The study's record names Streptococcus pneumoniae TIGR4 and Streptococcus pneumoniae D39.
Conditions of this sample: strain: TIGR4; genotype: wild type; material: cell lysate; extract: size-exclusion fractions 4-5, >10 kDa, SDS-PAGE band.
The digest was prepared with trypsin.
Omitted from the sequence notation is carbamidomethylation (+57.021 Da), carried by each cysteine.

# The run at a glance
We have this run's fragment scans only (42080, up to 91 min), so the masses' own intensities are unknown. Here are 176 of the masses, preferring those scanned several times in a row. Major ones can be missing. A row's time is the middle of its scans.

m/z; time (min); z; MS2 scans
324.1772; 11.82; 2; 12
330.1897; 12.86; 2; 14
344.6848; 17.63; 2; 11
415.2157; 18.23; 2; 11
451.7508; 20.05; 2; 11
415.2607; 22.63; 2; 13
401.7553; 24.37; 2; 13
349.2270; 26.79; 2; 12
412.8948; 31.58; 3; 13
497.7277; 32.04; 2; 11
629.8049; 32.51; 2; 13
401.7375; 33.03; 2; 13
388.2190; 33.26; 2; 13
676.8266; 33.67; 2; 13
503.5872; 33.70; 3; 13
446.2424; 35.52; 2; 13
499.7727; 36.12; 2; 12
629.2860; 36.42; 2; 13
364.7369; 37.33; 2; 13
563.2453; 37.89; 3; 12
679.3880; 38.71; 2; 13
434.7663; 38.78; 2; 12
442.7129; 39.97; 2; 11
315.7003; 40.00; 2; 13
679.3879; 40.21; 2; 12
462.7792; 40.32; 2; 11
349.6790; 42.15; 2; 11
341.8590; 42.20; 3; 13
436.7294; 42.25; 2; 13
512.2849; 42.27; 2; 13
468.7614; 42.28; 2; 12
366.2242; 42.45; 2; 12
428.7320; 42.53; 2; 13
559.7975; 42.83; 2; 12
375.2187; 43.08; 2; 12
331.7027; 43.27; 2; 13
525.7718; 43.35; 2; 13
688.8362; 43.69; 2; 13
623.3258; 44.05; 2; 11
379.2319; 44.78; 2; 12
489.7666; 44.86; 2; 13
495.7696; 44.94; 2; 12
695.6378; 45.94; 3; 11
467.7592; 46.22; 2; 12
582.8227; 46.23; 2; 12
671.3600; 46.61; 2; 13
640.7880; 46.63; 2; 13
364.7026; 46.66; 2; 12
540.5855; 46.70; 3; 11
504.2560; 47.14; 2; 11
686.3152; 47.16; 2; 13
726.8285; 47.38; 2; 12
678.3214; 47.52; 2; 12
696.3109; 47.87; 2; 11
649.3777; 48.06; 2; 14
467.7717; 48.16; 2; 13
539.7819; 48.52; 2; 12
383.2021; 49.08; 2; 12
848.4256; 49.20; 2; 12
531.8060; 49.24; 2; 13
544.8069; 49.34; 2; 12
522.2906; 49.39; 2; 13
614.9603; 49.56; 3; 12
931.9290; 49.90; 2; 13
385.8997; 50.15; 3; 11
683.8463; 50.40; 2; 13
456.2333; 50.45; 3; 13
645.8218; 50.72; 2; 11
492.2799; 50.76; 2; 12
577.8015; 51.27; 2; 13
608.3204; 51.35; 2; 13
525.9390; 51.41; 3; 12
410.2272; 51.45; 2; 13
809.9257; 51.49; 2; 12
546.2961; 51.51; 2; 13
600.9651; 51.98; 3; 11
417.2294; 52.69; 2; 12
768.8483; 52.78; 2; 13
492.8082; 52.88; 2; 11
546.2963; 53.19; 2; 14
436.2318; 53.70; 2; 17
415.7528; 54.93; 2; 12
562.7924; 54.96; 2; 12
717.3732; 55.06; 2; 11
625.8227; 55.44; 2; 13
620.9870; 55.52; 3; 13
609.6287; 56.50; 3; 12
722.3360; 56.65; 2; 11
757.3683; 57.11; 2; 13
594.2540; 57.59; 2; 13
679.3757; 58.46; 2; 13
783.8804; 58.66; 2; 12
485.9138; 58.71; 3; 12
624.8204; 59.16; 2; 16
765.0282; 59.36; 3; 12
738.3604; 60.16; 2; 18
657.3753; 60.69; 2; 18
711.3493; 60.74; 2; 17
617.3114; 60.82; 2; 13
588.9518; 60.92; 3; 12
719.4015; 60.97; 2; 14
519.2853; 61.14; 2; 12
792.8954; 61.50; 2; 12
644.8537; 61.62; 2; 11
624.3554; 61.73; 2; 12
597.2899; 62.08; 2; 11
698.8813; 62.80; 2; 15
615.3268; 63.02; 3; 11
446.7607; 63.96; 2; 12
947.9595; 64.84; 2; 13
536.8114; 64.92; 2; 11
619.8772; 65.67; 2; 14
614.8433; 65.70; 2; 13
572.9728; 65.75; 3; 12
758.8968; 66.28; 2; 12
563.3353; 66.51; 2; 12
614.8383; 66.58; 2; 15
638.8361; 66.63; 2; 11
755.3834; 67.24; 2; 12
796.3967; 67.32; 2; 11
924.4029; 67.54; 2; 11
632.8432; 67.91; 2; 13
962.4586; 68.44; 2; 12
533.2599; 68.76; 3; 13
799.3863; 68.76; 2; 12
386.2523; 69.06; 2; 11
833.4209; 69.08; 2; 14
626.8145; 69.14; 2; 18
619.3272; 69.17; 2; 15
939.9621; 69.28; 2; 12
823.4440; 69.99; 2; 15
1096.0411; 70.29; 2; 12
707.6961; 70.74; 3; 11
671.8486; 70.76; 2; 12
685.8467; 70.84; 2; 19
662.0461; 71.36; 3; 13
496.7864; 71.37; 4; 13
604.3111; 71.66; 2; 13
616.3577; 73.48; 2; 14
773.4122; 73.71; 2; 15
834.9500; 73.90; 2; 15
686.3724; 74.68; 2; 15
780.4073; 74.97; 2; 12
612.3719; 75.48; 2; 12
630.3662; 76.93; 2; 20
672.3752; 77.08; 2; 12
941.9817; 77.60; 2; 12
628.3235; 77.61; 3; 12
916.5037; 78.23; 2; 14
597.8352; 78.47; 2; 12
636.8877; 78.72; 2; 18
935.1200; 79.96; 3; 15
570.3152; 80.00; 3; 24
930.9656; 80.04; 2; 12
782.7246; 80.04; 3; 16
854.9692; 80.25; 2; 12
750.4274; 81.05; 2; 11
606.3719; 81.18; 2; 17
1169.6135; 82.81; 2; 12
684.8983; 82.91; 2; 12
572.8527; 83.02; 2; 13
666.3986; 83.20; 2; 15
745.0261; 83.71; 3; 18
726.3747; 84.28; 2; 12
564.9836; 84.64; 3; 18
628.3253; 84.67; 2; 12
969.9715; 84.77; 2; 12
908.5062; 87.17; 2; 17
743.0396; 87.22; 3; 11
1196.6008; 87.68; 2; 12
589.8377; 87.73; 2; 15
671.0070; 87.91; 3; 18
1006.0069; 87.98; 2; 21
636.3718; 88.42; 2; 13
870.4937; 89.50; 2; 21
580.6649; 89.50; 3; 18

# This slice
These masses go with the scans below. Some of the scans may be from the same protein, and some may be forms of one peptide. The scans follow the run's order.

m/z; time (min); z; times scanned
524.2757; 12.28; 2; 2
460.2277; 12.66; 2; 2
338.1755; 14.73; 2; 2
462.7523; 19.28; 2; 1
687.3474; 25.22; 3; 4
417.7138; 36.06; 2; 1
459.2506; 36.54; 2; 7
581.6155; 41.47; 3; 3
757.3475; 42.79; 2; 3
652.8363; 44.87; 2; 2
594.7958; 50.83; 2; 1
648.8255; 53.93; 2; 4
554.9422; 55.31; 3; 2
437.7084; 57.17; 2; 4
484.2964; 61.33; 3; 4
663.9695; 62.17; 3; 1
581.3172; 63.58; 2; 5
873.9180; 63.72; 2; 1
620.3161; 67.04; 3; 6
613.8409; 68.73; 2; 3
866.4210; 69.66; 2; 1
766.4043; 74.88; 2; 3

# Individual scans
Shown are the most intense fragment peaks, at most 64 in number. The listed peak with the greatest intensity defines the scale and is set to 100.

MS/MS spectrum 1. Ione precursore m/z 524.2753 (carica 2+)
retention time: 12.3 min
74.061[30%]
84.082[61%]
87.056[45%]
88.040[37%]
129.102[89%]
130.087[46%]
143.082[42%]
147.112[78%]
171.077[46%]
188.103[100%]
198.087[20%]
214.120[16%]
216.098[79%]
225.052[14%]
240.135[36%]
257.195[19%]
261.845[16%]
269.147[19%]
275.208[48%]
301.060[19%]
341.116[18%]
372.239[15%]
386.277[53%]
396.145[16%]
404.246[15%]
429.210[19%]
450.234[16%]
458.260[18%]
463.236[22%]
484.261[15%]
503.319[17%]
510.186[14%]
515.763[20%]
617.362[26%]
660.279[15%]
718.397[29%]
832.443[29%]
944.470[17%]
Call: NTNTNVEKK
Confidence in the match: very strong, 99%
Also possible: none found
Source protein: Stress response regulator gls24 homolog (SPD_1590, A0A0H2ZNN3)
Fragment annotation:
74.061[30%] (Imm-T)
84.082[61%] (Imm-K-NH3)
87.056[45%] (a(1))
88.040[37%] (?)
129.102[89%] (y(1)-H2O)
130.087[46%] (y(1)-NH3)
143.082[42%] (?)
147.112[78%] (y(1))
171.077[46%] (?)
188.103[100%] (a(2))
198.087[20%] (b(2)-H2O)
214.120[16%] (NV internal)
216.098[79%] (b(2))
225.052[14%] (?)
240.135[36%] (?)
257.195[19%] (y(2)-H2O)
261.845[16%] (?)
269.147[19%] (?)
275.208[48%] (y(2))
301.060[19%] (?)
341.116[18%] (?)
372.239[15%] (?)
386.277[53%] (?)
396.145[16%] (?)
404.246[15%] (y(3))
429.210[19%] (NTNV internal)
450.234[16%] (?)
458.260[18%] (?)
463.236[22%] (?)
484.261[15%] (?)
503.319[17%] (y(4))
510.186[14%] (?)
515.763[20%] (parent-NH3++)
617.362[26%] (y(5))
660.279[15%] (?)
718.397[29%] (y(6))
832.443[29%] (y(7))
944.470[17%] (?)

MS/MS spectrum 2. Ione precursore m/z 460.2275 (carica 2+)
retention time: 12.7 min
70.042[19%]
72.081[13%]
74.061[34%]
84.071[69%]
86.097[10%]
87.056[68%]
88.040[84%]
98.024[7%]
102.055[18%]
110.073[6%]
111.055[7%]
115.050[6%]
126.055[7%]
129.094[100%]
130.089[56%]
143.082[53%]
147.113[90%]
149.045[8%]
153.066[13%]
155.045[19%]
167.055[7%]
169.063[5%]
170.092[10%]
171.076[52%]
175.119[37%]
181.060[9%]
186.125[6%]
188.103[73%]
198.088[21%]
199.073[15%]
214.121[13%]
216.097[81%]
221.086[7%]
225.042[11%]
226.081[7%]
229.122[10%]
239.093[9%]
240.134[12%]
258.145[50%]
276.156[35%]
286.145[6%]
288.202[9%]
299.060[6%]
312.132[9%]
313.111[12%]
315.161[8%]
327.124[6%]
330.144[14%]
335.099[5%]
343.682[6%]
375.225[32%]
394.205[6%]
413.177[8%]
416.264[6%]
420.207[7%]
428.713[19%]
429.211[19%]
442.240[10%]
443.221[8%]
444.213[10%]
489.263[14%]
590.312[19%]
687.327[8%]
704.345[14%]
Relative to scan 1, the neutral mass is about 128.10 Da lighter. The peaks in common include that scan's b(2) and y(1). Moved by the same mass: scan 1's y(3) to 276.156 (y(2) here), y(4) to 375.225 (y(3) here), y(5) to 489.263 (y(4) here), y(6) to 590.312 (y(5) here), y(7) to 704.345 (y(6) here).
Call: NTNTNVEK
Confidence in the match: very strong, 99%
Also possible: none found
Source protein: Stress response regulator gls24 homolog (SPD_1590, A0A0H2ZNN3)
Fragment annotation:
70.042[19%] (?)
72.081[13%] (Imm-V)
74.061[34%] (Imm-T)
84.071[69%] (?)
86.097[10%] (?)
87.056[68%] (a(1))
88.040[84%] (?)
98.024[7%] (?)
102.055[18%] (Imm-E)
110.073[6%] (?)
111.055[7%] (?)
115.050[6%] (?)
126.055[7%] (?)
129.094[100%] (?)
130.089[56%] (y(1)-NH3)
143.082[53%] (?)
147.113[90%] (y(1))
149.045[8%] (?)
153.066[13%] (?)
155.045[19%] (?)
167.055[7%] (?)
169.063[5%] (?)
170.092[10%] (?)
171.076[52%] (?)
175.119[37%] (?)
181.060[9%] (?)
186.125[6%] (NV-CO internal)
188.103[73%] (a(2))
198.088[21%] (b(2)-H2O)
199.073[15%] (b(2)-NH3)
214.121[13%] (NV internal)
216.097[81%] (b(2))
221.086[7%] (?)
225.042[11%] (?)
226.081[7%] (?)
229.122[10%] (?)
239.093[9%] (?)
240.134[12%] (?)
258.145[50%] (y(2)-H2O)
276.156[35%] (y(2))
286.145[6%] (?)
288.202[9%] (?)
299.060[6%] (?)
312.132[9%] (b(3)-H2O)
313.111[12%] (b(3)-NH3)
315.161[8%] (?)
327.124[6%] (?)
330.144[14%] (b(3))
335.099[5%] (?)
343.682[6%] (y(6)-H2O++)
375.225[32%] (y(3))
394.205[6%] (y(7)-H2O++)
413.177[8%] (b(4)-H2O)
416.264[6%] (?)
420.207[7%] (?)
428.713[19%] (?)
429.211[19%] (NTNV internal)
442.240[10%] (?)
443.221[8%] (?)
444.213[10%] (?)
489.263[14%] (y(4))
590.312[19%] (y(5))
687.327[8%] (y(6)-NH3)
704.345[14%] (y(6))

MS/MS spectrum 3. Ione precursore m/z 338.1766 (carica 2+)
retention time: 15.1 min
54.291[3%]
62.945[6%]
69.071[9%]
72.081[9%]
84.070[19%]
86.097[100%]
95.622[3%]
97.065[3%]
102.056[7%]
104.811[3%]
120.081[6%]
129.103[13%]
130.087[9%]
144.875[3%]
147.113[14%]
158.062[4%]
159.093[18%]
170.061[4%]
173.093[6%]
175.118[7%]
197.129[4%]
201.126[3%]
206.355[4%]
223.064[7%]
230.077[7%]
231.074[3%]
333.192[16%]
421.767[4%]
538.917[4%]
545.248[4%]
Call: not identified

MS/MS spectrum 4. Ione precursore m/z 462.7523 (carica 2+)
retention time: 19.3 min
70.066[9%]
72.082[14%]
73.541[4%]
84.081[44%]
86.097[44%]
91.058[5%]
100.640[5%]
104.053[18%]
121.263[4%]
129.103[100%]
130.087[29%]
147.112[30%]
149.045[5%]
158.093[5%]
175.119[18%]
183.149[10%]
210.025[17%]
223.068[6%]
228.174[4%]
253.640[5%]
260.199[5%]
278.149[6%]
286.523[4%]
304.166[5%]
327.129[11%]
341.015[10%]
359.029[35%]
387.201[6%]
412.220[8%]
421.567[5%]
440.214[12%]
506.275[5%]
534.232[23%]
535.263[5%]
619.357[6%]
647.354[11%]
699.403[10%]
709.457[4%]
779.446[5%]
Call: KVGYQAMK
Confidence in the match: moderate, 65%
Also possible: other - very weak, 35%
Source protein: Transposase (SAMEA2783718_00456, A0AAJ5TIQ3), if the peptide is right
Fragment annotation:
70.066[9%] (?)
72.082[14%] (Imm-V)
73.541[4%] (?)
84.081[44%] (Imm-K-NH3)
86.097[44%] (?)
91.058[5%] (?)
100.640[5%] (?)
104.053[18%] (Imm-M)
121.263[4%] (?)
129.103[100%] (y(1)-H2O)
130.087[29%] (y(1)-NH3)
147.112[30%] (y(1))
149.045[5%] (?)
158.093[5%] (?)
175.119[18%] (?)
183.149[10%] (?)
210.025[17%] (?)
223.068[6%] (?)
228.174[4%] (b(2))
253.640[5%] (?)
260.199[5%] (?)
278.149[6%] (y(2))
286.523[4%] (?)
304.166[5%] (?)
327.129[11%] (?)
341.015[10%] (?)
359.029[35%] (?)
387.201[6%] (?)
412.220[8%] (?)
421.567[5%] (?)
440.214[12%] (?)
506.275[5%] (?)
534.232[23%] (?)
535.263[5%] (?)
619.357[6%] (a(6))
647.354[11%] (b(6))
699.403[10%] (?)
709.457[4%] (?)
779.446[5%] (?)

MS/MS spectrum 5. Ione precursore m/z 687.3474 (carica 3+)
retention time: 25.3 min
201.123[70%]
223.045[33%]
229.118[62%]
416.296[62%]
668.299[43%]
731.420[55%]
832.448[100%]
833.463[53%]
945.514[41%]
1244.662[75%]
Call: ISSAFM(+15.99)YDAIRGQNLVMK
Confidence in the match: weak, 55%
Also possible: VETNGASGVGNQLTAEDIRK via the M+1 peak - very weak, 10%; other - very weak, 35%
Source protein: Putative dehydratase/epimerase (Arabinitol) Abp2 (abp2, Q4K1T9), if the peptide is right
Fragment annotation (top candidate):
201.123[70%] (b(2))
223.045[33%] (?)
229.118[62%] (?)
416.296[62%] (?)
668.299[43%] (?)
731.420[55%] (?)
832.448[100%] (?)
833.463[53%] (?)
945.514[41%] (y(8))
1244.662[75%] (y(11))

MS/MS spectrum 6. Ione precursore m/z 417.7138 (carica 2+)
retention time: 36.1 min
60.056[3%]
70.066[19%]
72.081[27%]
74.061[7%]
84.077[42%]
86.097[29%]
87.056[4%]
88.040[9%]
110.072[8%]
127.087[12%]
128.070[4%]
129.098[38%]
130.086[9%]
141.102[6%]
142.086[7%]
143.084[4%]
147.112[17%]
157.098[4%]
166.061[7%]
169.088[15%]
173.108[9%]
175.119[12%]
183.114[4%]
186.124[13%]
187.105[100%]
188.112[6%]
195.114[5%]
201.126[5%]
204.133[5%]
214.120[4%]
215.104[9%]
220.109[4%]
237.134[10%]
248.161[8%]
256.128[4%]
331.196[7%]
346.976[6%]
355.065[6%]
Call: unknown

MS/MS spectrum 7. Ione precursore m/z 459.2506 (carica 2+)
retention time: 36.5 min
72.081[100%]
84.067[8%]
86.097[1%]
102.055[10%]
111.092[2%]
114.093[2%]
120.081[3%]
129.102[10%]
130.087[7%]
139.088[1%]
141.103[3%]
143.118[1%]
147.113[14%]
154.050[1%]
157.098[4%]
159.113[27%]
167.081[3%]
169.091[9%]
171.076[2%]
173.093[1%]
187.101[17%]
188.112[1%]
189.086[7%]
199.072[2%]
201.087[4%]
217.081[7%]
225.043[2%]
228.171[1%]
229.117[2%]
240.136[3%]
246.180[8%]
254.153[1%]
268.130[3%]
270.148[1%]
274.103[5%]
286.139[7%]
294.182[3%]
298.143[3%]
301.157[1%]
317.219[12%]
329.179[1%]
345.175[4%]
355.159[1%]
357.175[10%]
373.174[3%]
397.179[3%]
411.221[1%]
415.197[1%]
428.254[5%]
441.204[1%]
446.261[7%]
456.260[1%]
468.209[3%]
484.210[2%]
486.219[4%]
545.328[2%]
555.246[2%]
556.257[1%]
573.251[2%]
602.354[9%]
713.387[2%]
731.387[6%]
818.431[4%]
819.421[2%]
Call: VSEGVEAVK
Confidence in the match: very strong, 99%
Also possible: none found
Source protein: Stress response regulator gls24 homolog (SPD_1590, A0A0H2ZNN3)
Fragment annotation:
72.081[100%] (Imm-V)
84.067[8%] (?)
86.097[1%] (?)
102.055[10%] (Imm-E)
111.092[2%] (?)
114.093[2%] (?)
120.081[3%] (?)
129.102[10%] (y(1)-H2O)
130.087[7%] (y(1)-NH3)
139.088[1%] (?)
141.103[3%] (?)
143.118[1%] (?)
147.113[14%] (y(1))
154.050[1%] (?)
157.098[4%] (GV internal)
159.113[27%] (a(2))
167.081[3%] (?)
169.091[9%] (?)
171.076[2%] (?)
173.093[1%] (EA-CO internal)
187.101[17%] (?)
188.112[1%] (?)
189.086[7%] (SE-CO internal)
199.072[2%] (SE-H2O internal)
201.087[4%] (EA internal)
217.081[7%] (SE internal)
225.043[2%] (?)
228.171[1%] (y(2)-H2O)
229.117[2%] (VE internal)
240.136[3%] (?)
246.180[8%] (y(2))
254.153[1%] (?)
268.130[3%] (EGV-H2O internal)
270.148[1%] (?)
274.103[5%] (SEG internal)
286.139[7%] (EGV internal)
294.182[3%] (?)
298.143[3%] (b(3)-H2O)
301.157[1%] (?)
317.219[12%] (y(3))
329.179[1%] (?)
345.175[4%] (a(4))
355.159[1%] (b(4)-H2O)
357.175[10%] (GVEA internal)
373.174[3%] (b(4))
397.179[3%] (?)
411.221[1%] (?)
415.197[1%] (?)
428.254[5%] (y(4)-H2O)
441.204[1%] (?)
446.261[7%] (y(4))
456.260[1%] (?)
468.209[3%] (?)
484.210[2%] (?)
486.219[4%] (?)
545.328[2%] (y(5))
555.246[2%] (?)
556.257[1%] (?)
573.251[2%] (?)
602.354[9%] (y(6))
713.387[2%] (y(7)-H2O)
731.387[6%] (y(7))
818.431[4%] (y(8))
819.421[2%] (?)

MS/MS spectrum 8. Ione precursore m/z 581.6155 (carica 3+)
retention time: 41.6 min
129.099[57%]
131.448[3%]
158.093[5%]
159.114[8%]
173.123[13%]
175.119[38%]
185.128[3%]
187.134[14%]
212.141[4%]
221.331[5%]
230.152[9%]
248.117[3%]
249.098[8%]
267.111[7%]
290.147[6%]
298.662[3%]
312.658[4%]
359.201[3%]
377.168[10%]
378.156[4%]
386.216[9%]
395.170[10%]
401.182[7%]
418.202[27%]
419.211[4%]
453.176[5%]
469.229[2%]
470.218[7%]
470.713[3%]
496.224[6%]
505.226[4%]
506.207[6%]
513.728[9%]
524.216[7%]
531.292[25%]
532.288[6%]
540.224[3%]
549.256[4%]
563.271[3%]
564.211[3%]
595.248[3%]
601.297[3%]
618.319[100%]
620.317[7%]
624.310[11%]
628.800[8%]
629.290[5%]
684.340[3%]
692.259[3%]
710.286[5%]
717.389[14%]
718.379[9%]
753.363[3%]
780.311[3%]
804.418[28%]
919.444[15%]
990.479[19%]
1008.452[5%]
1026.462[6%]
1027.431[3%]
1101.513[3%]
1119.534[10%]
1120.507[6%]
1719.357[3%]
Call: TKEQHEADSVSLQDR
Confidence in the match: very strong, 98%
Also possible: none found
Source protein: Stress response regulator gls24 homolog (SPD_1590, A0A0H2ZNN3)
Fragment annotation:
129.099[57%] (?)
131.448[3%] (?)
158.093[5%] (y(1)-NH3)
159.114[8%] (?)
173.123[13%] (?)
175.119[38%] (y(1))
185.128[3%] (?)
187.134[14%] (?)
212.141[4%] (b(2)-H2O)
221.331[5%] (?)
230.152[9%] (b(2))
248.117[3%] (?)
249.098[8%] (HE-H2O internal)
267.111[7%] (HE internal)
290.147[6%] (y(2))
298.662[3%] (?)
312.658[4%] (b(5)++)
359.201[3%] (y(6)++)
377.168[10%] (?)
378.156[4%] (?)
386.216[9%] (?)
395.170[10%] (EQH internal)
401.182[7%] (y(3)-NH3)
418.202[27%] (y(3))
419.211[4%] (?)
453.176[5%] (HEAD internal)
469.229[2%] (?)
470.218[7%] (b(8)++)
470.713[3%] (?)
496.224[6%] (?)
505.226[4%] (?)
506.207[6%] (?)
513.728[9%] (b(9)++)
524.216[7%] (?)
531.292[25%] (y(4))
532.288[6%] (?)
540.224[3%] (?)
549.256[4%] (?)
563.271[3%] (b(10)++)
564.211[3%] (?)
595.248[3%] (?)
601.297[3%] (y(5)-NH3)
618.319[100%] (y(5))
620.317[7%] (?)
624.310[11%] (b(5))
628.800[8%] (y(11)++)
629.290[5%] (?)
684.340[3%] (?)
692.259[3%] (?)
710.286[5%] (?)
717.389[14%] (y(6))
718.379[9%] (?)
753.363[3%] (b(6))
780.311[3%] (?)
804.418[28%] (y(7))
919.444[15%] (y(8))
990.479[19%] (y(9))
1008.452[5%] (b(9)-H2O)
1026.462[6%] (b(9))
1027.431[3%] (?)
1101.513[3%] (y(10)-H2O)
1119.534[10%] (y(10))
1120.507[6%] (?)
1719.357[3%] (?)

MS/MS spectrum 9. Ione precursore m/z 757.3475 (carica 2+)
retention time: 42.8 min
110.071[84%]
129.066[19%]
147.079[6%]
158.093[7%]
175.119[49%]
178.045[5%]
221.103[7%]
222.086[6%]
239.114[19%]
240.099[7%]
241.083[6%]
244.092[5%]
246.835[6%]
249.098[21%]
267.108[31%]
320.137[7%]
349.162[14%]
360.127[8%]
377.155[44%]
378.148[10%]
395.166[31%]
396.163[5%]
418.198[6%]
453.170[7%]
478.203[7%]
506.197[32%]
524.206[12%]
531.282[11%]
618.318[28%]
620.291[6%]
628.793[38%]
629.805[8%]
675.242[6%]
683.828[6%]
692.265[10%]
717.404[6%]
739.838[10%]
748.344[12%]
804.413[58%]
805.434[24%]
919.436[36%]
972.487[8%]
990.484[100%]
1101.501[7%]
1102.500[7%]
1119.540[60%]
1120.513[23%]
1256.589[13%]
Relative to scan 8, the neutral mass is about 229.14 Da lighter. Shared peaks include that scan's y(3), y(4), y(5), y(7), y(8), y(9), y(10) and y(11)++. Moved by the same mass: scan 8's b(5) to 395.166 (b(3) here), b(6) to 524.206 (b(4) here).
Call: EQHEADSVSLQDR
Confidence in the match: very strong, 99%
Also possible: none found
Source protein: Stress response regulator gls24 homolog (SPD_1590, A0A0H2ZNN3)
Fragment annotation:
110.071[84%] (Imm-H)
129.066[19%] (?)
147.079[6%] (?)
158.093[7%] (y(1)-NH3)
175.119[49%] (y(1))
178.045[5%] (?)
221.103[7%] (?)
222.086[6%] (?)
239.114[19%] (HE-CO internal)
240.099[7%] (b(2)-H2O)
241.083[6%] (b(2)-NH3)
244.092[5%] (QD internal)
246.835[6%] (?)
249.098[21%] (HE-H2O internal)
267.108[31%] (HE internal)
320.137[7%] (?)
349.162[14%] (?)
360.127[8%] (?)
377.155[44%] (b(3)-H2O)
378.148[10%] (?)
395.166[31%] (b(3))
396.163[5%] (?)
418.198[6%] (y(3))
453.170[7%] (HEAD internal)
478.203[7%] (?)
506.197[32%] (b(4)-H2O)
524.206[12%] (b(4))
531.282[11%] (y(4))
618.318[28%] (y(5))
620.291[6%] (y(11)-NH3++)
628.793[38%] (y(11)++)
629.805[8%] (?)
675.242[6%] (?)
683.828[6%] (y(12)-H2O++)
692.265[10%] (b(6)-H2O)
717.404[6%] (?)
739.838[10%] (?)
748.344[12%] (parent-H2O++)
804.413[58%] (y(7))
805.434[24%] (?)
919.436[36%] (y(8))
972.487[8%] (y(9)-H2O)
990.484[100%] (y(9))
1101.501[7%] (y(10)-H2O)
1102.500[7%] (y(10)-NH3)
1119.540[60%] (y(10))
1120.513[23%] (?)
1256.589[13%] (y(11))

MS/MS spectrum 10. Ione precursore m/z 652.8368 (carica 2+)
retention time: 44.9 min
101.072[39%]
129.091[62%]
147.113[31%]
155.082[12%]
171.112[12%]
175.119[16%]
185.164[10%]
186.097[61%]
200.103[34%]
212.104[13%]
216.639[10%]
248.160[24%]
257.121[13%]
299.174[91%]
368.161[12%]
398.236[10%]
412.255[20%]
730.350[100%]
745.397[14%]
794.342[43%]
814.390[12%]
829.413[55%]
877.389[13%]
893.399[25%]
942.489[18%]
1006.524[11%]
Call: IGQLVGQM(+15.99)ASER
Confidence in the match: weak, 45%
Also possible: LGQLVGQM(+15.99)ASER - weak, 45%
Source protein: UPF0210 protein SP_0239 (SP_0239, Q97ST4) (or a close relative)
Fragment annotation (top candidate):
101.072[39%] (Imm-Q)
129.091[62%] (?)
147.113[31%] (?)
155.082[12%] (?)
171.112[12%] (b(2))
175.119[16%] (y(1))
185.164[10%] (?)
186.097[61%] (?)
200.103[34%] (?)
212.104[13%] (?)
216.639[10%] (?)
248.160[24%] (?)
257.121[13%] (?)
299.174[91%] (b(3))
368.161[12%] (?)
398.236[10%] (GQLV internal)
412.255[20%] (b(4))
730.350[100%] (y(7)-CH4SO)
745.397[14%] (?)
794.342[43%] (y(7))
814.390[12%] (?)
829.413[55%] (y(8)-CH4SO)
877.389[13%] (?)
893.399[25%] (y(8))
942.489[18%] (?)
1006.524[11%] (?)

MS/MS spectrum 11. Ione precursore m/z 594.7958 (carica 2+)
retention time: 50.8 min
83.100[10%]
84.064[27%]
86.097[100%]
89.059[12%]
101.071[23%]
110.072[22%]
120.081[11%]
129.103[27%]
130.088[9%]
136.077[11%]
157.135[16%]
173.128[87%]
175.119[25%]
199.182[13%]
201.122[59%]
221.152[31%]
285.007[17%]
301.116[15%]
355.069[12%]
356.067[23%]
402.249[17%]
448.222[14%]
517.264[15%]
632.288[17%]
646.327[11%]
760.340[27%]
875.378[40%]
Call: SLIDQDDNLR
Confidence in the match: very strong, 99%
Also possible: none found
Source protein: Chromosomal replication initiator protein DnaA (dnaA, Q04N63)
Fragment annotation:
83.100[10%] (?)
84.064[27%] (?)
86.097[100%] (Imm-L/I)
89.059[12%] (?)
101.071[23%] (Imm-Q)
110.072[22%] (?)
120.081[11%] (?)
129.103[27%] (?)
130.088[9%] (?)
136.077[11%] (?)
157.135[16%] (?)
173.128[87%] (a(2))
175.119[25%] (y(1))
199.182[13%] (?)
201.122[59%] (b(2))
221.152[31%] (?)
285.007[17%] (?)
301.116[15%] (?)
355.069[12%] (?)
356.067[23%] (?)
402.249[17%] (y(3))
448.222[14%] (?)
517.264[15%] (y(4))
632.288[17%] (y(5))
646.327[11%] (?)
760.340[27%] (y(6))
875.378[40%] (y(7))

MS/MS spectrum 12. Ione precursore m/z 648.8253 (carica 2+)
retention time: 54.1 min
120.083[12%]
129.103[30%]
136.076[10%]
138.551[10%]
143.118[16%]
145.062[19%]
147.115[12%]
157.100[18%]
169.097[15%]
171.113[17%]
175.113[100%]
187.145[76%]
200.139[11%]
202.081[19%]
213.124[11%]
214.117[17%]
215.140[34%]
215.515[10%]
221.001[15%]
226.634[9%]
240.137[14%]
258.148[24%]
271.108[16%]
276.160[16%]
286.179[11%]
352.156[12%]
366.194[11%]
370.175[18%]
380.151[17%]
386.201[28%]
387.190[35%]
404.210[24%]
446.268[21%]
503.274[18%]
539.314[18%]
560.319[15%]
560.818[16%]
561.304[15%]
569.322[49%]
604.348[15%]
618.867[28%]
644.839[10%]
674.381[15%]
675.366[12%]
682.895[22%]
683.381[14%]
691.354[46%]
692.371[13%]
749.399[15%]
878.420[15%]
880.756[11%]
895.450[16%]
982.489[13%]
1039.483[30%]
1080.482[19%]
Call: SGLGSGFSTVQEK
Confidence in the match: very strong, 99%
Also possible: none found
Source protein: Stress response regulator gls24 homolog (SPD_1590, A0A0H2ZNN3)
Fragment annotation:
120.083[12%] (Imm-F)
129.103[30%] (y(1)-H2O)
136.076[10%] (?)
138.551[10%] (?)
143.118[16%] (?)
145.062[19%] (b(2))
147.115[12%] (y(1))
157.100[18%] (?)
169.097[15%] (?)
171.113[17%] (?)
175.113[100%] (?)
187.145[76%] (?)
200.139[11%] (?)
202.081[19%] (?)
213.124[11%] (?)
214.117[17%] (?)
215.140[34%] (?)
215.515[10%] (?)
221.001[15%] (?)
226.634[9%] (?)
240.137[14%] (b(3)-H2O)
258.148[24%] (b(3))
271.108[16%] (?)
276.160[16%] (y(2))
286.179[11%] (?)
352.156[12%] (?)
366.194[11%] (?)
370.175[18%] (?)
380.151[17%] (?)
386.201[28%] (y(3)-H2O)
387.190[35%] (y(3)-NH3)
404.210[24%] (y(3))
446.268[21%] (?)
503.274[18%] (y(4))
539.314[18%] (?)
560.319[15%] (?)
560.818[16%] (?)
561.304[15%] (?)
569.322[49%] (?)
604.348[15%] (?)
618.867[28%] (?)
644.839[10%] (?)
674.381[15%] (?)
675.366[12%] (?)
682.895[22%] (?)
683.381[14%] (?)
691.354[46%] (y(6))
692.371[13%] (?)
749.399[15%] (?)
878.420[15%] (y(8)-NH3)
880.756[11%] (?)
895.450[16%] (y(8))
982.489[13%] (y(9))
1039.483[30%] (?)
1080.482[19%] (?)

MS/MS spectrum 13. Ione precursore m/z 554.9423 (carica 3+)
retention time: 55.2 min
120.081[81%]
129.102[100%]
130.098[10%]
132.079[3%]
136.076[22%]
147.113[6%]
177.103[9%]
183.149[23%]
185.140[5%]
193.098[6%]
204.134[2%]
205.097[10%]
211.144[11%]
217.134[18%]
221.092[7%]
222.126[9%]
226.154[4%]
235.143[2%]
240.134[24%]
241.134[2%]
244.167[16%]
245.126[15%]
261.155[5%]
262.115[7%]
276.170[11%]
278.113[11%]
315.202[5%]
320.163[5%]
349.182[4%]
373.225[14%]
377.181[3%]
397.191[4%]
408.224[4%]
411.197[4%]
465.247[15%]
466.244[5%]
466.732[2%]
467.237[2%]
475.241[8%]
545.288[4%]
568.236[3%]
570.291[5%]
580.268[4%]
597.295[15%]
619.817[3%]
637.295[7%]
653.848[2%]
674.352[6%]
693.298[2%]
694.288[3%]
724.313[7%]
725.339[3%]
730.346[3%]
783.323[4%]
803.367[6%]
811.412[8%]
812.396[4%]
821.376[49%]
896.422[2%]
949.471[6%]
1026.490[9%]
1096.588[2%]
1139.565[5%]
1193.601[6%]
Call: FGGYVLSQHETEAPK
Confidence in the match: very strong, 99%
Also possible: none found
Source protein: Phosphoglucosamine mutase (glmM, Q04JI8)
Fragment annotation:
120.081[81%] (Imm-F)
129.102[100%] (y(1)-H2O)
130.098[10%] (?)
132.079[3%] (?)
136.076[22%] (Imm-Y)
147.113[6%] (y(1))
177.103[9%] (a(2))
183.149[23%] (?)
185.140[5%] (?)
193.098[6%] (?)
204.134[2%] (?)
205.097[10%] (b(2))
211.144[11%] (?)
217.134[18%] (?)
221.092[7%] (?)
222.126[9%] (?)
226.154[4%] (y(2)-H2O)
235.143[2%] (?)
240.134[24%] (?)
241.134[2%] (?)
244.167[16%] (y(2))
245.126[15%] (?)
261.155[5%] (?)
262.115[7%] (b(3))
276.170[11%] (?)
278.113[11%] (GGY internal)
315.202[5%] (y(3))
320.163[5%] (GYV internal)
349.182[4%] (?)
373.225[14%] (?)
377.181[3%] (GGYV internal)
397.191[4%] (y(7)-H2O++)
408.224[4%] (?)
411.197[4%] (?)
465.247[15%] (?)
466.244[5%] (LSQH internal)
466.732[2%] (?)
467.237[2%] (?)
475.241[8%] (?)
545.288[4%] (y(5))
568.236[3%] (?)
570.291[5%] (y(10)++)
580.268[4%] (?)
597.295[15%] (?)
619.817[3%] (y(11)++)
637.295[7%] (?)
653.848[2%] (?)
674.352[6%] (?)
693.298[2%] (?)
694.288[3%] (?)
724.313[7%] (?)
725.339[3%] (?)
730.346[3%] (?)
783.323[4%] (?)
803.367[6%] (?)
811.412[8%] (?)
812.396[4%] (?)
821.376[49%] (?)
896.422[2%] (?)
949.471[6%] (?)
1026.490[9%] (y(9))
1096.588[2%] (?)
1139.565[5%] (y(10))
1193.601[6%] (?)

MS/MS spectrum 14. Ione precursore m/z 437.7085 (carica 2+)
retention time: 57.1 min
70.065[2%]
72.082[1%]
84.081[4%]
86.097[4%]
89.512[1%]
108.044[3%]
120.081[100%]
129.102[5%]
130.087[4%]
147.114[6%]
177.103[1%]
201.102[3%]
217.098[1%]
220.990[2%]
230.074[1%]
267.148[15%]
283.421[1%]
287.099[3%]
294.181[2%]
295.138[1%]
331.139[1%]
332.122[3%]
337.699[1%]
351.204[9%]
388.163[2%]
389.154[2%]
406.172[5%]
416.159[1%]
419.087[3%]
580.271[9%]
Call: FFGGDGFK
Confidence in the match: very strong, 98%
Also possible: none found
Source protein: Phosphoglucosamine mutase (glmM, Q04JI8)
Fragment annotation:
70.065[2%] (?)
72.082[1%] (?)
84.081[4%] (Imm-K-NH3)
86.097[4%] (?)
89.512[1%] (?)
108.044[3%] (?)
120.081[100%] (Imm-F)
129.102[5%] (y(1)-H2O)
130.087[4%] (y(1)-NH3)
147.114[6%] (y(1))
177.103[1%] (?)
201.102[3%] (?)
217.098[1%] (?)
220.990[2%] (?)
230.074[1%] (?)
267.148[15%] (a(2))
283.421[1%] (?)
287.099[3%] (GGDG internal)
294.181[2%] (y(2))
295.138[1%] (?)
331.139[1%] (?)
332.122[3%] (?)
337.699[1%] (?)
351.204[9%] (y(3))
388.163[2%] (?)
389.154[2%] (?)
406.172[5%] (?)
416.159[1%] (?)
419.087[3%] (?)
580.271[9%] (y(6))

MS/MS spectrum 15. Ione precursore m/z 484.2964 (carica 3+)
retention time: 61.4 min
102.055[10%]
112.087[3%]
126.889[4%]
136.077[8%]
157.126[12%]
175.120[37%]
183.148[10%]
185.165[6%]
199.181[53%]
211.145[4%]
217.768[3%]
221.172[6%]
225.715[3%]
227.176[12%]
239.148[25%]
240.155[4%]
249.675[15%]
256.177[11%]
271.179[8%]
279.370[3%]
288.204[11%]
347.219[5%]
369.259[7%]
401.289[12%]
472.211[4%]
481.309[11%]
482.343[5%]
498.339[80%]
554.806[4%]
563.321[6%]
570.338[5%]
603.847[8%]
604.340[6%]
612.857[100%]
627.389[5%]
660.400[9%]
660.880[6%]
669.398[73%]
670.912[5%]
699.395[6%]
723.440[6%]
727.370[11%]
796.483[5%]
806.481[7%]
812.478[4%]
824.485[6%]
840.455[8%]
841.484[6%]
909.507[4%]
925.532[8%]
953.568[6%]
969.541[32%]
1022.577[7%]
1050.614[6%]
Call: ILVRPSGTEPLLR
Confidence in the match: very strong, 99%
Also possible: none found
Source protein: Phosphoglucosamine mutase (glmM, Q04JI8)
Fragment annotation:
102.055[10%] (Imm-E)
112.087[3%] (Imm-R-NH3)
126.889[4%] (?)
136.077[8%] (?)
157.126[12%] (?)
175.120[37%] (y(1))
183.148[10%] (PL-CO internal)
185.165[6%] (?)
199.181[53%] (a(2))
211.145[4%] (PL internal)
217.768[3%] (?)
221.172[6%] (?)
225.715[3%] (?)
227.176[12%] (b(2))
239.148[25%] (?)
240.155[4%] (?)
249.675[15%] (y(4)++)
256.177[11%] (VR internal)
271.179[8%] (y(2)-NH3)
279.370[3%] (?)
288.204[11%] (y(2))
347.219[5%] (?)
369.259[7%] (LVR internal)
401.289[12%] (y(3))
472.211[4%] (?)
481.309[11%] (y(4)-NH3)
482.343[5%] (b(4))
498.339[80%] (y(4))
554.806[4%] (y(10)-NH3++)
563.321[6%] (y(10)++)
570.338[5%] (?)
603.847[8%] (y(11)-H2O++)
604.340[6%] (y(11)-NH3++)
612.857[100%] (y(11)++)
627.389[5%] (y(5))
660.400[9%] (y(12)-H2O++)
660.880[6%] (y(12)-NH3++)
669.398[73%] (y(12)++)
670.912[5%] (?)
699.395[6%] (?)
723.440[6%] (b(7))
727.370[11%] (?)
796.483[5%] (?)
806.481[7%] (b(8)-H2O)
812.478[4%] (?)
824.485[6%] (b(8))
840.455[8%] (?)
841.484[6%] (?)
909.507[4%] (?)
925.532[8%] (?)
953.568[6%] (?)
969.541[32%] (y(9))
1022.577[7%] (?)
1050.614[6%] (b(10))

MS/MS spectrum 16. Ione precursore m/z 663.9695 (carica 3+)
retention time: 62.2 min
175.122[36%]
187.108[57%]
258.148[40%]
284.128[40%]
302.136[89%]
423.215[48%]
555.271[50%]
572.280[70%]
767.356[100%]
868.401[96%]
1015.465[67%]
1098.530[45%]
Call: VSDVAESTGEFTSEQFEK
Confidence in the match: strong, 90%
Also possible: none found
Source protein: Stress response regulator gls24 homolog (SPD_1590, A0A0H2ZNN3)
Fragment annotation:
175.122[36%] (?)
187.108[57%] (b(2))
258.148[40%] (y(2)-H2O)
284.128[40%] (b(3)-H2O)
302.136[89%] (b(3))
423.215[48%] (?)
555.271[50%] (?)
572.280[70%] (?)
767.356[100%] (y(6))
868.401[96%] (y(7))
1015.465[67%] (y(8))
1098.530[45%] (?)

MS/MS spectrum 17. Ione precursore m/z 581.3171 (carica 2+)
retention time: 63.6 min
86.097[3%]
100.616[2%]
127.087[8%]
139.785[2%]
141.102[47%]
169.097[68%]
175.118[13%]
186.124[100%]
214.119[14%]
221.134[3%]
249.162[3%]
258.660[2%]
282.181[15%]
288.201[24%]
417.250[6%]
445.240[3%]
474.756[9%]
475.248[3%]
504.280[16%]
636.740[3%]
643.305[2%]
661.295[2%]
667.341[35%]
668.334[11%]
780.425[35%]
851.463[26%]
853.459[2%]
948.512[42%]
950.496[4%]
Call: NVPALYSEIR
Confidence in the match: very strong, 99%
Also possible: none found
Source protein: Stress response regulator gls24 homolog (SPD_1590, A0A0H2ZNN3)
Fragment annotation:
86.097[3%] (Imm-L/I)
100.616[2%] (?)
127.087[8%] (?)
139.785[2%] (?)
141.102[47%] (PA-CO internal)
169.097[68%] (PA internal)
175.118[13%] (y(1))
186.124[100%] (a(2))
214.119[14%] (b(2))
221.134[3%] (?)
249.162[3%] (?)
258.660[2%] (?)
282.181[15%] (PAL internal)
288.201[24%] (y(2))
417.250[6%] (y(3))
445.240[3%] (?)
474.756[9%] (y(8)++)
475.248[3%] (?)
504.280[16%] (y(4))
636.740[3%] (?)
643.305[2%] (?)
661.295[2%] (?)
667.341[35%] (y(5))
668.334[11%] (?)
780.425[35%] (y(6))
851.463[26%] (y(7))
853.459[2%] (?)
948.512[42%] (y(8))
950.496[4%] (?)

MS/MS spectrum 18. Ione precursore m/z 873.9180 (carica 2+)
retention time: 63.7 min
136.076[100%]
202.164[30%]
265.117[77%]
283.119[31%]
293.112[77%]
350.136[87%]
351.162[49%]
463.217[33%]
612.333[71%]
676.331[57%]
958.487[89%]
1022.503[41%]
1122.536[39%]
Call: YEGYLVSTGTPLDGM(+15.99)K
Confidence in the match: weak, 60%
Also possible: other - weak, 40%
Source protein: Phosphoglucosamine mutase (glmM, Q04JI8), if the peptide is right
Fragment annotation:
136.076[100%] (Imm-Y)
202.164[30%] (?)
265.117[77%] (a(2))
283.119[31%] (?)
293.112[77%] (b(2))
350.136[87%] (b(3))
351.162[49%] (?)
463.217[33%] (EGYL internal)
612.333[71%] (y(6)-CH4SO)
676.331[57%] (y(6))
958.487[89%] (y(10)-CH4SO)
1022.503[41%] (?)
1122.536[39%] (?)

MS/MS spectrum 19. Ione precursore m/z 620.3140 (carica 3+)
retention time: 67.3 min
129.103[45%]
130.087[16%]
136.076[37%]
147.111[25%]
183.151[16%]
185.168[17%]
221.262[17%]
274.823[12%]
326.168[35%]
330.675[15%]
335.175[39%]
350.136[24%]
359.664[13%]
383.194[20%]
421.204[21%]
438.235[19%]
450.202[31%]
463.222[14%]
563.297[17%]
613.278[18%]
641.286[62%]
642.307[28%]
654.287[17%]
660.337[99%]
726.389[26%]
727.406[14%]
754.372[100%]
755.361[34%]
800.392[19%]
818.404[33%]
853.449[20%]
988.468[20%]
Call: KYEGYLVSTGTPLDGMK
Confidence in the match: very strong, 99%
Also possible: none found
Source protein: Phosphoglucosamine mutase (glmM, Q04JI8)
Fragment annotation:
129.103[45%] (y(1)-H2O)
130.087[16%] (y(1)-NH3)
136.076[37%] (Imm-Y)
147.111[25%] (y(1))
183.151[16%] (?)
185.168[17%] (?)
221.262[17%] (?)
274.823[12%] (?)
326.168[35%] (PLD internal)
330.675[15%] (y(6)++)
335.175[39%] (y(3))
350.136[24%] (YEG internal)
359.664[13%] (?)
383.194[20%] (PLDG internal)
421.204[21%] (b(3))
438.235[19%] (?)
450.202[31%] (y(4))
463.222[14%] (?)
563.297[17%] (y(5))
613.278[18%] (?)
641.286[62%] (b(5))
642.307[28%] (?)
654.287[17%] (?)
660.337[99%] (y(6))
726.389[26%] (?)
727.406[14%] (?)
754.372[100%] (b(6))
755.361[34%] (?)
800.392[19%] (y(8)-H2O)
818.404[33%] (y(8))
853.449[20%] (b(7))
988.468[20%] (y(10)-H2O)

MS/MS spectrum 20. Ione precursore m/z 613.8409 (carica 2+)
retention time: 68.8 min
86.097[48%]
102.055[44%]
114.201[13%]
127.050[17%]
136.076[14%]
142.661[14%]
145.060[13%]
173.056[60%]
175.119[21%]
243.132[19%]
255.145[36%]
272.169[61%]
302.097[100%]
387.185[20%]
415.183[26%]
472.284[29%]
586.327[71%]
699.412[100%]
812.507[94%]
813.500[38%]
Call: GDEILINSIPR
Confidence in the match: very strong, 99%
Also possible: none found
Source protein: UPF0210 protein SP_0239 (SP_0239, Q97ST4) (or a close relative)
Fragment annotation:
86.097[48%] (Imm-L/I)
102.055[44%] (Imm-E)
114.201[13%] (?)
127.050[17%] (?)
136.076[14%] (?)
142.661[14%] (?)
145.060[13%] (a(2))
173.056[60%] (b(2))
175.119[21%] (y(1))
243.132[19%] (EI internal)
255.145[36%] (y(2)-NH3)
272.169[61%] (y(2))
302.097[100%] (b(3))
387.185[20%] (a(4))
415.183[26%] (b(4))
472.284[29%] (y(4))
586.327[71%] (y(5))
699.412[100%] (y(6))
812.507[94%] (y(7))
813.500[38%] (?)

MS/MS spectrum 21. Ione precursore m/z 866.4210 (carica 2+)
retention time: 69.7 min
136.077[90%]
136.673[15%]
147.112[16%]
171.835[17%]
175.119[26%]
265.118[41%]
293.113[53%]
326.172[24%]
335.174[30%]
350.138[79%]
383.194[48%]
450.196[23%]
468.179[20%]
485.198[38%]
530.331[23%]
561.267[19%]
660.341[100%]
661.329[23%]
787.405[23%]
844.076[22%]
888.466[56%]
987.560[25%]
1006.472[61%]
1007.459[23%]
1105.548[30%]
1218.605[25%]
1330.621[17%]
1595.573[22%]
Call: YEGYLVSTGTPLDGMK via the M+1 peak
Confidence in the match: very strong, 99%
Also possible: none found
Source protein: Phosphoglucosamine mutase (glmM, Q04JI8)
Fragment annotation:
136.077[90%] (Imm-Y)
136.673[15%] (?)
147.112[16%] (y(1))
171.835[17%] (?)
175.119[26%] (?)
265.118[41%] (a(2))
293.113[53%] (b(2))
326.172[24%] (PLD internal)
335.174[30%] (y(3))
350.138[79%] (b(3))
383.194[48%] (PLDG internal)
450.196[23%] (y(4))
468.179[20%] (?)
485.198[38%] (?)
530.331[23%] (?)
561.267[19%] (?)
660.341[100%] (y(6))
661.329[23%] (?)
787.405[23%] (?)
844.076[22%] (?)
888.466[56%] (?)
987.560[25%] (?)
1006.472[61%] (y(10))
1007.459[23%] (?)
1105.548[30%] (y(11))
1218.605[25%] (?)
1330.621[17%] (?)
1595.573[22%] (?)

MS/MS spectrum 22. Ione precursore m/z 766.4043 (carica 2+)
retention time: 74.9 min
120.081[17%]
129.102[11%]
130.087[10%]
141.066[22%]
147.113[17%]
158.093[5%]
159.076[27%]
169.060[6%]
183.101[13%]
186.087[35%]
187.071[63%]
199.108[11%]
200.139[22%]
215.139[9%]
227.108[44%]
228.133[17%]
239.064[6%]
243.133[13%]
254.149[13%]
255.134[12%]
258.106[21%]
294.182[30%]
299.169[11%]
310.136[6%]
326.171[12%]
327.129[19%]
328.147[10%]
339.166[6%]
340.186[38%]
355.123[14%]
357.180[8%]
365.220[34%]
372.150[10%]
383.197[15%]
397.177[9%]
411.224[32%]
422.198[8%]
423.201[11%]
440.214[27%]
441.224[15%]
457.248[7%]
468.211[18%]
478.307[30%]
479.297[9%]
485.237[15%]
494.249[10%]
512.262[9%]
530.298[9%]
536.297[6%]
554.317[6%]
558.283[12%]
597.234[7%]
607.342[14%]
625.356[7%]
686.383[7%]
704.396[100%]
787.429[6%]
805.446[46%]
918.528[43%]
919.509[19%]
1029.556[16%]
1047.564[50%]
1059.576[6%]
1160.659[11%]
Call: GEANLELTPELAFK
Confidence in the match: very strong, 99%
Also possible: none found
Source protein: Phosphoglucosamine mutase (glmM, Q04JI8)
Fragment annotation:
120.081[17%] (Imm-F)
129.102[11%] (y(1)-H2O)
130.087[10%] (y(1)-NH3)
141.066[22%] (?)
147.113[17%] (y(1))
158.093[5%] (AN-CO internal)
159.076[27%] (a(2))
169.060[6%] (b(2)-H2O)
183.101[13%] (?)
186.087[35%] (AN internal)
187.071[63%] (b(2))
199.108[11%] (TP internal)
200.139[22%] (NL-CO internal)
215.139[9%] (LT internal)
227.108[44%] (?)
228.133[17%] (NL internal)
239.064[6%] (?)
243.133[13%] (LE internal)
254.149[13%] (?)
255.134[12%] (?)
258.106[21%] (b(3))
294.182[30%] (y(2))
299.169[11%] (ANL internal)
310.136[6%] (?)
326.171[12%] (?)
327.129[19%] (?)
328.147[10%] (?)
339.166[6%] (?)
340.186[38%] (PEL internal)
355.123[14%] (b(4)-NH3)
357.180[8%] (?)
365.220[34%] (y(3))
372.150[10%] (b(4))
383.197[15%] (?)
397.177[9%] (?)
411.224[32%] (PELA internal)
422.198[8%] (?)
423.201[11%] (?)
440.214[27%] (?)
441.224[15%] (?)
457.248[7%] (?)
468.211[18%] (b(5)-NH3)
478.307[30%] (y(4))
479.297[9%] (?)
485.237[15%] (b(5))
494.249[10%] (?)
512.262[9%] (?)
530.298[9%] (?)
536.297[6%] (?)
554.317[6%] (?)
558.283[12%] (?)
597.234[7%] (?)
607.342[14%] (y(5))
625.356[7%] (?)
686.383[7%] (y(6)-H2O)
704.396[100%] (y(6))
787.429[6%] (y(7)-H2O)
805.446[46%] (y(7))
918.528[43%] (y(8))
919.509[19%] (?)
1029.556[16%] (y(9)-H2O)
1047.564[50%] (y(9))
1059.576[6%] (?)
1160.659[11%] (y(10))

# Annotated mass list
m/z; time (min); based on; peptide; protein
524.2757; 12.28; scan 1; NTNTNVEKK; Stress response regulator gls24 homolog (A0A0H2ZNN3)
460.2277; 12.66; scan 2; NTNTNVEK; Stress response regulator gls24 homolog (A0A0H2ZNN3)
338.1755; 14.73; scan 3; not assigned; -
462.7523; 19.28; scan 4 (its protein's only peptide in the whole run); KVGYQAMK (uncertain); Transposase (A0AAJ5TIQ3), if the peptide is right (rests on one peptide)
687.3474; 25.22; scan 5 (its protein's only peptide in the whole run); ISSAFM(+15.99)YDAIRGQNLVMK (uncertain); abp2, if the peptide is right (rests on one peptide)
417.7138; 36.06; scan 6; not assigned; -
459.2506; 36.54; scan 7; VSEGVEAVK; Stress response regulator gls24 homolog (A0A0H2ZNN3)
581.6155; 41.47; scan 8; TKEQHEADSVSLQDR; Stress response regulator gls24 homolog (A0A0H2ZNN3)
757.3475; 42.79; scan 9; EQHEADSVSLQDR; Stress response regulator gls24 homolog (A0A0H2ZNN3)
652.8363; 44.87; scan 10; IGQLVGQM(+15.99)ASER (I or L uncertain); SP_0239 (or a close relative)
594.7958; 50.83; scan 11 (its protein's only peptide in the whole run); SLIDQDDNLR; dnaA (rests on one peptide)
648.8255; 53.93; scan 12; SGLGSGFSTVQEK; Stress response regulator gls24 homolog (A0A0H2ZNN3)
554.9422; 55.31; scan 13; FGGYVLSQHETEAPK; glmM
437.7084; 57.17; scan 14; FFGGDGFK; glmM
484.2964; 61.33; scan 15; ILVRPSGTEPLLR; glmM
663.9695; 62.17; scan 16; VSDVAESTGEFTSEQFEK; Stress response regulator gls24 homolog (A0A0H2ZNN3)
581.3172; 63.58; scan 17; NVPALYSEIR; Stress response regulator gls24 homolog (A0A0H2ZNN3)
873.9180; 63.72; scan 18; YEGYLVSTGTPLDGM(+15.99)K (uncertain); glmM, if the peptide is right
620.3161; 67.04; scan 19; KYEGYLVSTGTPLDGMK; glmM
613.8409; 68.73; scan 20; GDEILINSIPR; SP_0239 (or a close relative)
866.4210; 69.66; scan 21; YEGYLVSTGTPLDGMK via the M+1 peak; glmM
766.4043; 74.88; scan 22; GEANLELTPELAFK; glmM

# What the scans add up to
- Scans 1, 2, 7, 8, 9, 12, 16 and 17: 8 peptides of Stress response regulator gls24 homolog (SPD_1590, A0A0H2ZNN3). These scans cover residues 6-14, 95-104, 131-163 and 166-187 of its 202 residues.
- Scans 10 and 20: 2 peptides of UPF0210 protein SP_0239 (SP_0239, Q97ST4). These scans cover residues 125-135 and 248-259 of its 445 residues. Each could also come from a close relative.
- Scans 13, 14, 15, 19, 21 and 22: 6 peptides of Phosphoglucosamine mutase (glmM, Q04JI8). These scans cover residues 12-25, 29-43, 112-119, 159-175 and 409-421 of its 450 residues. Scan 18 may belong here too.